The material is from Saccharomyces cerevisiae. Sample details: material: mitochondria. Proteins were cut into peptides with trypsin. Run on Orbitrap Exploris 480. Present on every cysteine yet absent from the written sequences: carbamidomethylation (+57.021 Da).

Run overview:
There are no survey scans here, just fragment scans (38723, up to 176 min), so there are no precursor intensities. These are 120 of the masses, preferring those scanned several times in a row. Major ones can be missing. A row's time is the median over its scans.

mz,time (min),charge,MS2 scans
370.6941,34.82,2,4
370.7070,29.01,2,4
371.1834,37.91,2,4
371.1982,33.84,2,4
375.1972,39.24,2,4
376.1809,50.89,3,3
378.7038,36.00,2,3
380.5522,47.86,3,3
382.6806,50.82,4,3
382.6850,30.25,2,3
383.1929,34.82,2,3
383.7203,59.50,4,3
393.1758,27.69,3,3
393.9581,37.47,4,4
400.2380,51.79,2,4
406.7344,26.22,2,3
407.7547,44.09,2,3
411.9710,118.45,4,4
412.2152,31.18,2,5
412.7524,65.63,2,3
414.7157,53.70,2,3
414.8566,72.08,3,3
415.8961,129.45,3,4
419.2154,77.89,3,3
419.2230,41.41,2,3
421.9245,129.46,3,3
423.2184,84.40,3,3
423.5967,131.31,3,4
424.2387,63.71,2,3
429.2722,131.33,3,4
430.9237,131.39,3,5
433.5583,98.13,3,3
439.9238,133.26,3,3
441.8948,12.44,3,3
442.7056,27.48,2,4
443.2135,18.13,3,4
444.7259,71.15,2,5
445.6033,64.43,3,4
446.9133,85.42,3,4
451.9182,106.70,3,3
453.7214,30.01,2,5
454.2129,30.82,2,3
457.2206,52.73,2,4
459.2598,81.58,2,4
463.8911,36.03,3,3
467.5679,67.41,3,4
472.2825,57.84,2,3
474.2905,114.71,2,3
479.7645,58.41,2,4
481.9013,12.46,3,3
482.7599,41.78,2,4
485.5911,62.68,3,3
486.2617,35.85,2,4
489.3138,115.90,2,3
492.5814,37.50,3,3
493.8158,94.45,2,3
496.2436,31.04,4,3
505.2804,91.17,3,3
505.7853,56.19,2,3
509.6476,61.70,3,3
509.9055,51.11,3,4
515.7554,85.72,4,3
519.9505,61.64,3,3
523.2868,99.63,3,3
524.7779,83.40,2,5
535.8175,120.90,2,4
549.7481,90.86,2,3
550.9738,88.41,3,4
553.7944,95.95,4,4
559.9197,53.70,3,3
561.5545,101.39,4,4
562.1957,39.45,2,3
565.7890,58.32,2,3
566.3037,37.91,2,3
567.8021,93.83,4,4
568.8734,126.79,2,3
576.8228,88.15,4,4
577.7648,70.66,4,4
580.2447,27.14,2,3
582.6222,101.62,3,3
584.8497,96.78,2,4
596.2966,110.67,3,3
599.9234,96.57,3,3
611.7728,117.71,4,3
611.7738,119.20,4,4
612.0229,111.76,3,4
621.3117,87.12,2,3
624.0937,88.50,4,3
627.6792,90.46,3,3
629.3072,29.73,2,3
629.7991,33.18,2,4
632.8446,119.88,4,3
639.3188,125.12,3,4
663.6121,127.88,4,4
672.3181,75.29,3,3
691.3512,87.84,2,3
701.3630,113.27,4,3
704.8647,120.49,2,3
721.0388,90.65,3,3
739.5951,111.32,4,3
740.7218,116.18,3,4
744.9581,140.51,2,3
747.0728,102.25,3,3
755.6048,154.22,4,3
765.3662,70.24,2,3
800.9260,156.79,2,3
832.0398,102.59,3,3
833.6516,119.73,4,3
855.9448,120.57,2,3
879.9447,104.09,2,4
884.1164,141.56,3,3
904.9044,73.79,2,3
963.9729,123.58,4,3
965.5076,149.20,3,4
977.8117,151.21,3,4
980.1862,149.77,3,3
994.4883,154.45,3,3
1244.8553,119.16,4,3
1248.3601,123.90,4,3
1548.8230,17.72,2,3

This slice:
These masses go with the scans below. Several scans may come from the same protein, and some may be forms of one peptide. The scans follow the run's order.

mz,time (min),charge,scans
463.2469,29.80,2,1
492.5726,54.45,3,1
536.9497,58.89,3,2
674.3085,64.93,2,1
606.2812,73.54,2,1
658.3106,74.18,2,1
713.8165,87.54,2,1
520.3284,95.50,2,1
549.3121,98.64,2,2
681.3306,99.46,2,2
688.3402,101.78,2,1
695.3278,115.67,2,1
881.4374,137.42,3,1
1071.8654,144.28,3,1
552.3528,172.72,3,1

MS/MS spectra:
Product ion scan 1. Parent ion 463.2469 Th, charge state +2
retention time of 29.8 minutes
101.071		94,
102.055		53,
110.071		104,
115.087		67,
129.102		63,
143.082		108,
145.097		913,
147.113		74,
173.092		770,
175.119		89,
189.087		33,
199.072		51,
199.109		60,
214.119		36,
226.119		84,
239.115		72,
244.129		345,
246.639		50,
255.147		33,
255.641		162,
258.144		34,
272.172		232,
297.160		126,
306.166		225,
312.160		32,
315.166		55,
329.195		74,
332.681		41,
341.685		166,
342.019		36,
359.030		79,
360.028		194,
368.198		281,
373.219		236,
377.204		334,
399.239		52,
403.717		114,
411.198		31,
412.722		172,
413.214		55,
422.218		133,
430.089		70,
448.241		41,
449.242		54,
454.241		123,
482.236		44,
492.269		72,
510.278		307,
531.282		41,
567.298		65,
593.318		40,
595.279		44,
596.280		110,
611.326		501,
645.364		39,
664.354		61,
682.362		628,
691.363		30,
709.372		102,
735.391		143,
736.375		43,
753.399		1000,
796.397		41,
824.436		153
Ranked matches:
* TAAATHTPR, 99%
Identified fragments:
- 110.071: immonium H
- 115.087: int. AA-CO
- 143.082: int. AA
- 145.097: a2
- 173.092: b2
- 175.119: y1
- 199.109: int. TP
- 214.119: int. AAA
- 226.119: b3-H2O
- 239.115: int. TH
- 244.129: b3
- 246.639: y4-H2O 2+
- 255.147: y2-NH3
- 255.641: y4 2+
- 272.172: y2
- 306.166: y5 2+
- 315.166: b4
- 332.681: y6-H2O 2+
- 341.685: y6 2+
- 368.198: y7-H2O 2+
- 373.219: y3
- 377.204: y7 2+
- 403.717: y8-H2O 2+
- 411.198: int. ATHT
- 412.722: y8 2+
- 454.241: prec-H2O 2+
- 492.269: y4-H2O
- 510.278: y4
- 593.318: y5-H2O
- 611.326: y5
- 664.354: y6-H2O
- 682.362: y6
- 735.391: y7-H2O
- 736.375: y7-NH3
- 753.399: y7
- 824.436: y8

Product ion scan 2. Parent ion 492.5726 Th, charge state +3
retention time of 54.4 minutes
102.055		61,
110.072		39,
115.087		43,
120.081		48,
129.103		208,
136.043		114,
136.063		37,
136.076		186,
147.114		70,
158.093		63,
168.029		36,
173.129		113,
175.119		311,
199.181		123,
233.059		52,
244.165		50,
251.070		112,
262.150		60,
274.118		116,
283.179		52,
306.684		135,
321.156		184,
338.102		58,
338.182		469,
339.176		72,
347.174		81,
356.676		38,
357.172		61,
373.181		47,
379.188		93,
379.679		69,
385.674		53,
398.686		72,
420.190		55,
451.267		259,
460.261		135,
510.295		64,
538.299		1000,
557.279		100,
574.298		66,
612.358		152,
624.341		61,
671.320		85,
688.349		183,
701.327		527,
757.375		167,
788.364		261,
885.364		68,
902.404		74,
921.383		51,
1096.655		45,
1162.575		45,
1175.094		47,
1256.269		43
Ranked matches:
* KAM(ox)LNNSM(diox)SLYR, 90%
Identified fragments:
- 136.076: immonium Y
- 158.093: y1-NH3
- 175.119: y1
- 233.059: int. SM(diox)-H2O
- 251.070: int. SM(diox)
- 283.179: b3-CH4SO
- 321.156: y2-NH3
- 338.102: int. SM(diox)S
- 338.182: y2
- 347.174: b3
- 379.188: b7-H2O 2+
- 379.679: b7-NH3 2+
- 385.674: y6-H2O 2+
- 451.267: y3
- 460.261: b4
- 538.299: y4
- 557.279: b5-NH3
- 574.298: b5
- 671.320: b6-NH3
- 688.349: b6
- 701.327: y5
- 757.375: b7-H2O
- 788.364: y6
- 885.364: y7-NH3
- 902.404: y7
- 921.383: b8-NH3

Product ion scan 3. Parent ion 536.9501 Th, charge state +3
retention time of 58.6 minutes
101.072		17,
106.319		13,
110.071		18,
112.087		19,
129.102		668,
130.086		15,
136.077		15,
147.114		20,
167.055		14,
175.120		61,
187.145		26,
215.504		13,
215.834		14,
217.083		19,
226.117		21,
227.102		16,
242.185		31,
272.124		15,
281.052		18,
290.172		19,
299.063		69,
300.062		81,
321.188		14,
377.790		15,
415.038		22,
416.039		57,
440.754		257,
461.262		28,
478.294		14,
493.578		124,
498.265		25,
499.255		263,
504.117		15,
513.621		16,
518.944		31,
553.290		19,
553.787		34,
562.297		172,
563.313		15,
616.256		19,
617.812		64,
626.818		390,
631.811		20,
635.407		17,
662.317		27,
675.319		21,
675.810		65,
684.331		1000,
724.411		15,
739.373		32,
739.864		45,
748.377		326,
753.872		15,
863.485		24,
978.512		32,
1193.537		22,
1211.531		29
Ranked matches:
* IKDEQDSTLTFRR, 99%
Identified fragments:
- 101.072: immonium Q
- 112.087: immonium R-NH3
- 175.120: y1
- 242.185: b2
- 290.172: y4 2+
- 440.754: y7 2+
- 461.262: y3-NH3
- 478.294: y3
- 498.265: y8 2+
- 499.255: y12 3+
- 553.290: y9-H2O 2+
- 553.787: y9-NH3 2+
- 562.297: y9 2+
- 617.812: y10-H2O 2+
- 626.818: y10 2+
- 675.319: y11-H2O 2+
- 675.810: y11-NH3 2+
- 684.331: y11 2+
- 739.373: y12-H2O 2+
- 739.864: y12-NH3 2+
- 748.377: y12 2+
- 863.485: y7-NH3
- 978.512: y8-NH3

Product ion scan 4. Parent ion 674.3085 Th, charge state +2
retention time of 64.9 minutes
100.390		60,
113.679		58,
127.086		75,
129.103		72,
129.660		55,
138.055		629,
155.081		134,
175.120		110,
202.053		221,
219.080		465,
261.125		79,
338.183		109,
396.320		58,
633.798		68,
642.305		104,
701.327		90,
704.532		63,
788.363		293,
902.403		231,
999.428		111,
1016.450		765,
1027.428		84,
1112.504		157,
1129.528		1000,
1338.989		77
Compared with scan 2, the neutral mass is about 128.09 Da lighter. Recurring here: that scan's y1, y2, y5, y6 and y7. Moved by the same mass: scan 2's b3 to 219.080 (b2 here).
Ranked matches:
* AM(ox)LNNSM(diox)SLYR, 85%
Identified fragments:
- 155.081: b2-CH4SO
- 175.120: y1
- 219.080: b2
- 261.125: int. M(ox)L
- 338.183: y2
- 642.305: prec-CH4SO 2+
- 701.327: y5
- 788.363: y6
- 902.403: y7
- 999.428: y8-NH3
- 1016.450: y8
- 1112.504: y9-NH3
- 1129.528: y9

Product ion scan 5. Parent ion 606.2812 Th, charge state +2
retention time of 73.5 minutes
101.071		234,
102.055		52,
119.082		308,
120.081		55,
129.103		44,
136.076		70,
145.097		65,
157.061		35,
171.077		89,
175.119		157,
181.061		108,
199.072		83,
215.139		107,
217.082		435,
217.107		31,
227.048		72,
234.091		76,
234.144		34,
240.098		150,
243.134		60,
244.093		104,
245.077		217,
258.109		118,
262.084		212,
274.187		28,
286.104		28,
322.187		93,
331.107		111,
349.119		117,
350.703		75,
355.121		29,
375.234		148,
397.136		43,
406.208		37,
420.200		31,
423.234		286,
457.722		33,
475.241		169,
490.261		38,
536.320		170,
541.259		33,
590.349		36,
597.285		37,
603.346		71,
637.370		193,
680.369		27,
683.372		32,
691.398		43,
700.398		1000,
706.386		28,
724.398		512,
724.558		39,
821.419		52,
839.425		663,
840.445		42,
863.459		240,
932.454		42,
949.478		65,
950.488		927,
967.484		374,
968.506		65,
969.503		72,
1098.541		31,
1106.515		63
Ranked matches:
* DEQDSTLTFR, 99%
Identified fragments:
- 101.071: immonium Q
- 102.055: immonium E
- 120.081: immonium F
- 175.119: y1
- 217.082: a2
- 245.077: b2
- 322.187: y2
- 355.121: b3-H2O
- 406.208: y3-NH3
- 423.234: y3
- 475.241: y8-H2O 2+
- 536.320: y4
- 637.370: y5
- 706.386: y6-H2O
- 724.398: y6
- 821.419: y7-H2O
- 839.425: y7
- 949.478: y8-H2O
- 967.484: y8

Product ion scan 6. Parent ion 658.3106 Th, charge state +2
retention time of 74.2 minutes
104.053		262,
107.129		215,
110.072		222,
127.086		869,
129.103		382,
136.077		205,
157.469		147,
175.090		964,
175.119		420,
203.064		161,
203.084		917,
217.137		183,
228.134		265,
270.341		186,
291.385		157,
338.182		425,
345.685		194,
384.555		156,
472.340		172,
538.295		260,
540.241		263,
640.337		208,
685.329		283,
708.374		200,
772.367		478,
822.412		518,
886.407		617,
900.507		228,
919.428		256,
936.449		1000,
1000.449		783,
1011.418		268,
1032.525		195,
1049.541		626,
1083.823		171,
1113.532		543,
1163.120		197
Against scan 2, this peptide measures about 160.09 Da lighter. The peaks in common include that scan's y1, y2 and y4.
Ranked matches:
* AMLNNSM(ox)SLYR, 99%
Identified fragments:
- 104.053: immonium M
- 136.077: immonium Y
- 175.090: a2
- 175.119: y1
- 203.084: b2
- 228.134: int. LN
- 338.182: y2
- 538.295: y4
- 685.329: y5
- 772.367: y6
- 822.412: y7-CH4SO
- 886.407: y7
- 936.449: y8-CH4SO
- 1000.449: y8
- 1049.541: y9-CH4SO
- 1113.532: y9

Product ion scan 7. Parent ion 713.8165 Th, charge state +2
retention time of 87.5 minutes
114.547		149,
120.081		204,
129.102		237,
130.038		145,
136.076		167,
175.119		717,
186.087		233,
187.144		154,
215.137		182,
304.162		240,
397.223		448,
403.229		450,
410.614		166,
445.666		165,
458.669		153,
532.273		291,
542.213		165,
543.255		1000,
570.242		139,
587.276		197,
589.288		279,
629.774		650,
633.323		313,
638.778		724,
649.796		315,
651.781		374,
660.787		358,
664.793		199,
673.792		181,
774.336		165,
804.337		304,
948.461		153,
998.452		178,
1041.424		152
Ranked matches: not identified

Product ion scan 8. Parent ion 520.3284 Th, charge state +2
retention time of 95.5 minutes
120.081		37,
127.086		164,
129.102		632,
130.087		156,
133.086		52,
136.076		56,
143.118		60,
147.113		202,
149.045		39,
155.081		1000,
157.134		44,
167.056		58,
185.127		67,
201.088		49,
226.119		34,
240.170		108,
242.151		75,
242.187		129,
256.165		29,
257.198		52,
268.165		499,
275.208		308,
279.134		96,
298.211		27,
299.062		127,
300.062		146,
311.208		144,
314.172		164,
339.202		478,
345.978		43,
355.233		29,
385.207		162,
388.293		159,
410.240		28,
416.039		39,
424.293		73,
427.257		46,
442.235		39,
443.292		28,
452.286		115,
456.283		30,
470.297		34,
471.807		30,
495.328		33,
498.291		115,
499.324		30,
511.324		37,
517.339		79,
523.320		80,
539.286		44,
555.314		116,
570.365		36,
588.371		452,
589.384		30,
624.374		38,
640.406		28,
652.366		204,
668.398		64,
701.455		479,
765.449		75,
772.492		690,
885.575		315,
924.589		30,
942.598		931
Ranked matches:
* PGLAIAEIKK, 99%
Identified fragments:
- 127.086: a2
- 129.102: y1-H2O
- 130.087: y1-NH3
- 147.113: y1
- 155.081: b2
- 157.134: int. LA-CO
- 185.127: int. LA
- 201.088: int. AE
- 240.170: a3
- 242.151: int. GLA
- 242.187: int. IK
- 256.165: int. AIA
- 257.198: y2-H2O
- 268.165: b3
- 275.208: y2
- 298.211: int. LAI
- 311.208: a4
- 314.172: int. IAE
- 339.202: b4
- 355.233: int. GLAI
- 385.207: int. AIAE
- 388.293: y3
- 424.293: a5
- 427.257: int. IAEI
- 443.292: y8 2+
- 452.286: b5
- 471.807: y9 2+
- 495.328: a6
- 499.324: y4-H2O
- 511.324: prec-H2O 2+
- 517.339: y4
- 523.320: b6
- 570.365: y5-H2O
- 588.371: y5
- 624.374: a7
- 652.366: b7
- 701.455: y6
- 765.449: b8
- 772.492: y7
- 885.575: y8
- 924.589: y9-H2O
- 942.598: y9

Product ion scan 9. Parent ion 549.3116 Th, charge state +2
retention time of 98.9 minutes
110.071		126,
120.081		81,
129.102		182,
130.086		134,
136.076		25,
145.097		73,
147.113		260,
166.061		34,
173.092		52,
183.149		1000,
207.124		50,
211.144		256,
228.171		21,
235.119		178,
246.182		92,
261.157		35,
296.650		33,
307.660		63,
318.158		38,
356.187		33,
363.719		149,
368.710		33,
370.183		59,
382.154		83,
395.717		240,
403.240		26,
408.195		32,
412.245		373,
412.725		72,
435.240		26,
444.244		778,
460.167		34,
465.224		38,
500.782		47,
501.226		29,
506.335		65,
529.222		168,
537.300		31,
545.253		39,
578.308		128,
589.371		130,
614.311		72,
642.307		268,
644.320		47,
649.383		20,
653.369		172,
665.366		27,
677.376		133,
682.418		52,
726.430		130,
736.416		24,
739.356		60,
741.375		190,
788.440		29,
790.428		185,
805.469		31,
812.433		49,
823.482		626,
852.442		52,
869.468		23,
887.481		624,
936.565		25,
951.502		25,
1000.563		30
Ranked matches:
* PLPHM(ox)FIVK, 99%
Identified fragments:
- 110.071: immonium H
- 120.081: immonium F
- 129.102: y1-H2O
- 130.086: y1-NH3
- 147.113: y1
- 183.149: a2
- 207.124: int. PH-CO
- 211.144: b2
- 228.171: y2-H2O
- 235.119: int. PH
- 246.182: y2
- 261.157: int. FI
- 296.650: b5 2+
- 363.719: y6-CH4SO 2+
- 370.183: b6 2+
- 382.154: int. PHM(ox)
- 395.717: y6 2+
- 408.195: int. M(ox)FI
- 412.245: y7-CH4SO 2+
- 444.244: y7 2+
- 500.782: y8 2+
- 506.335: y4
- 529.222: int. PHM(ox)F
- 545.253: int. HM(ox)FI
- 589.371: y5-CH4SO
- 642.307: int. PHM(ox)FI
- 653.369: y5
- 726.430: y6-CH4SO
- 739.356: b6
- 741.375: int. PHM(ox)FIV
- 788.440: b7-CH4SO
- 790.428: y6
- 823.482: y7-CH4SO
- 852.442: b7
- 887.481: y7
- 936.565: y8-CH4SO
- 951.502: b8
- 1000.563: y8

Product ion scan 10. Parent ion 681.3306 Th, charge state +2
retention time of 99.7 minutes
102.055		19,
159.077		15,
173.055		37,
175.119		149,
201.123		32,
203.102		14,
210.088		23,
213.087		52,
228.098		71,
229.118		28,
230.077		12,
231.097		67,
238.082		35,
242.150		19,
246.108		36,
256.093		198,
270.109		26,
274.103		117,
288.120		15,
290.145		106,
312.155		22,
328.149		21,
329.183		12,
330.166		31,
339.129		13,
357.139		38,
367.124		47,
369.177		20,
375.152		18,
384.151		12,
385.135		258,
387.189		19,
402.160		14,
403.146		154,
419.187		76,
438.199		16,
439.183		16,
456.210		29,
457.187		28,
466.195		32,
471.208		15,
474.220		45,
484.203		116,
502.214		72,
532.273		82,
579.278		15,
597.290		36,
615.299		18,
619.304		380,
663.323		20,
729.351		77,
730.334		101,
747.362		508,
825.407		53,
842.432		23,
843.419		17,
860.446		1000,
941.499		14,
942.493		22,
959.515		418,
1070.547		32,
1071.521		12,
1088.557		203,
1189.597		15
Ranked matches:
* DGTEVLQSIEDR, 99%
Identified fragments:
- 102.055: immonium E
- 159.077: int. GT
- 173.055: b2
- 175.119: y1
- 201.123: int. SI
- 203.102: int. TE-CO
- 213.087: int. TE-H2O
- 229.118: int. EV
- 231.097: int. TE
- 242.150: int. LQ
- 246.108: a3
- 256.093: b3-H2O
- 270.109: int. GTE-H2O
- 274.103: b3
- 288.120: int. GTE
- 290.145: y2
- 312.155: int. TEV-H2O
- 329.183: int. LQS
- 330.166: int. TEV
- 375.152: a4
- 385.135: b4-H2O
- 387.189: int. GTEV
- 402.160: y3-NH3
- 403.146: b4
- 419.187: y3
- 474.220: a5
- 484.203: b5-H2O
- 502.214: b5
- 532.273: y4
- 597.290: b6-H2O
- 615.299: b6
- 619.304: y5
- 729.351: y6-H2O
- 730.334: y6-NH3
- 747.362: y6
- 842.432: y7-H2O
- 843.419: y7-NH3
- 860.446: y7
- 941.499: y8-H2O
- 942.493: y8-NH3
- 959.515: y8
- 1070.547: y9-H2O
- 1071.521: y9-NH3
- 1088.557: y9
- 1189.597: y10

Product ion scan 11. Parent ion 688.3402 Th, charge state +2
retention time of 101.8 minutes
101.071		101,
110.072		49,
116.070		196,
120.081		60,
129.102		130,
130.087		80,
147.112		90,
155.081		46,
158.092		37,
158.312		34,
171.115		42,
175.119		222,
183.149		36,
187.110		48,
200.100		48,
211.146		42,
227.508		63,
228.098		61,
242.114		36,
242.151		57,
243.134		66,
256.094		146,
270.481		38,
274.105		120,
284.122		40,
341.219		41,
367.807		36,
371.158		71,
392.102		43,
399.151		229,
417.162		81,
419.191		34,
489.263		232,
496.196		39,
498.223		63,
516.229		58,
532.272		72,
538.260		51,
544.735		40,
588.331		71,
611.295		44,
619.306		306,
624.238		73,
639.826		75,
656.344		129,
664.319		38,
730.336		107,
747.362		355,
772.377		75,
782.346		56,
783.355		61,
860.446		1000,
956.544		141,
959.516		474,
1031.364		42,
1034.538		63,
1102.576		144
Against scan 10, the neutral mass is about 14.02 Da heavier. The peaks in common include scan 10's b3, y1, y3, y4, y5, y6, y7 and y8. Shifted by that mass: scan 10's b4 to 417.162, b5 to 516.229, y9 to 1102.576.
Ranked matches:
* DGTE(me)VLQSIEDR, 90%
Identified fragments:
- 101.071: immonium Q
- 158.092: y1-NH3
- 175.119: y1
- 242.151: int. LQ
- 243.134: int. E(me)V
- 256.094: b3-H2O
- 274.105: b3
- 341.219: int. VLQ
- 399.151: b4-H2O
- 417.162: b4
- 419.191: y3
- 498.223: b5-H2O
- 516.229: b5
- 532.272: y4
- 619.306: y5
- 730.336: y6-NH3
- 747.362: y6
- 860.446: y7
- 959.516: y8
- 1102.576: y9

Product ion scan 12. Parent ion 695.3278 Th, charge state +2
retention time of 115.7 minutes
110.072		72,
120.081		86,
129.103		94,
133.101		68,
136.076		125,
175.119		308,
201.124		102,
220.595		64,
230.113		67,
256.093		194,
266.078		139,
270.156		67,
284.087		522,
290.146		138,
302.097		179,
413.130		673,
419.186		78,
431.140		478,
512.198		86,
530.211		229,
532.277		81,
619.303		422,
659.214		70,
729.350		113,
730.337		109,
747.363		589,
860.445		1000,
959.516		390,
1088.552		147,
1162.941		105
Relative to scan 10, this peptide measures about 27.99 Da heavier. Shared peaks include scan 10's y2, y3, y4, y5, y6, y7, y8 and y9. Shifted by that mass: scan 10's b3 to 302.097, b4 to 431.140, b5 to 530.211.
Ranked matches:
* (fo)-DGTEVLQSIEDR, 85%
Identified fragments:
- 175.119: y1
- 201.124: int. SI
- 284.087: b3-H2O
- 290.146: y2
- 302.097: b3
- 413.130: b4-H2O
- 419.186: y3
- 431.140: b4
- 512.198: b5-H2O
- 530.211: b5
- 532.277: y4
- 619.303: y5
- 729.350: y6-H2O
- 730.337: y6-NH3
- 747.363: y6
- 860.445: y7
- 959.516: y8
- 1088.552: y9

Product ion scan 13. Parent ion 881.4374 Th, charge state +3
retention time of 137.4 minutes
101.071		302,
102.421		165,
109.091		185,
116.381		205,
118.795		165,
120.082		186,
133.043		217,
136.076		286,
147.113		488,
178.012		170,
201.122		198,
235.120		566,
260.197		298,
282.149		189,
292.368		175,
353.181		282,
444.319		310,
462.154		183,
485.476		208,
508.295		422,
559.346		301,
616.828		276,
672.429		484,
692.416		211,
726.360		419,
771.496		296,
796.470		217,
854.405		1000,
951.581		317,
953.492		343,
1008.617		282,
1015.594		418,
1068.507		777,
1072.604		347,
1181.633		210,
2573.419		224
Ranked matches:
* PHLQSYQVDLNDCGPM(ox)VLDALLK, 95%
Identified fragments:
- 101.071: immonium Q
- 133.043: immonium C(cam)
- 136.076: immonium Y
- 147.113: y1
- 235.120: b2
- 260.197: y2
- 282.149: b5 2+
- 444.319: y4
- 508.295: y9 2+
- 559.346: y5
- 616.828: y11 2+
- 672.429: y6
- 726.360: b6
- 771.496: y7
- 854.405: b7
- 951.581: y9-CH4SO
- 953.492: b8
- 1015.594: y9
- 1068.507: b9
- 1072.604: y10

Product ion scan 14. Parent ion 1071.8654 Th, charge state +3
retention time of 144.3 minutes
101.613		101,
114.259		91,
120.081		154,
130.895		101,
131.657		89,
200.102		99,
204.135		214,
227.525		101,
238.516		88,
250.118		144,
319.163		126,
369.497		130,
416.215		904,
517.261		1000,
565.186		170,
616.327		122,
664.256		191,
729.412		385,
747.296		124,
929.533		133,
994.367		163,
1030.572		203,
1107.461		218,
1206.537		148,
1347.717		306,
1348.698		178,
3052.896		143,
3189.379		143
Ranked matches:
* NYDGDVQSDIVAQGFGSLGLM(ox)TSILVTPDGK, 90%
Identified fragments:
- 120.081: immonium F
- 200.102: int. AQ
- 204.135: y2
- 250.118: a2
- 319.163: y3
- 416.215: y4
- 517.261: y5
- 565.186: b5
- 616.327: y6
- 664.256: b6
- 729.412: y7
- 929.533: y9
- 994.367: b9
- 1030.572: y10
- 1107.461: b10
- 1206.537: b11
- 1347.717: y13

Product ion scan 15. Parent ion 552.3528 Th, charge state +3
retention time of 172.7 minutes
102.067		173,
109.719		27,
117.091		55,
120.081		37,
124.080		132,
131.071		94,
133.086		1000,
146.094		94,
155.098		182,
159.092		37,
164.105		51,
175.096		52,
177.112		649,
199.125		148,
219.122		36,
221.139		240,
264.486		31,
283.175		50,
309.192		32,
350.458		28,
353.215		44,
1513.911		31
Ranked matches: no peptide assigned

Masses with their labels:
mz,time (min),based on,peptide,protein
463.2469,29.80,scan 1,TAAATHTPR,SDH2
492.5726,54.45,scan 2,KAM(ox)LNNSM(diox)SLYR,SDH2
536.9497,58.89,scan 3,IKDEQDSTLTFRR,SDH2
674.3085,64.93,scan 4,AM(ox)LNNSM(diox)SLYR,SDH2
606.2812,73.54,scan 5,DEQDSTLTFR,SDH2
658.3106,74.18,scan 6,AMLNNSM(ox)SLYR,SDH2
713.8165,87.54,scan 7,unknown,-
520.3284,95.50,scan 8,PGLAIAEIKK,SDH2
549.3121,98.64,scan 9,PLPHM(ox)FIVK,SDH2
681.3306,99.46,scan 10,DGTEVLQSIEDR,SDH2
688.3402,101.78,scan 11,DGTE(me)VLQSIEDR,SDH2
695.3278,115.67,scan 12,(fo)-DGTEVLQSIEDR,SDH2
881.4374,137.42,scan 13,PHLQSYQVDLNDCGPM(ox)VLDALLK,SDH2
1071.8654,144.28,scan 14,NYDGDVQSDIVAQGFGSLGLM(ox)TSILVTPDGK,IDP1
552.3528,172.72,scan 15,unknown,-

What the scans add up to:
- Scans 1, 2, 3, 4, 5, 6, 8, 9, 10, 11, 12 and 13: 9 peptides of Succinate dehydrogenase [ubiquinone] iron-sulfur subunit, mitochondrial (SDH2, P21801). These scans cover residues 24-32, 50-85, 123-131, 159-170, 224-235 and 252-261 of its 266 residues.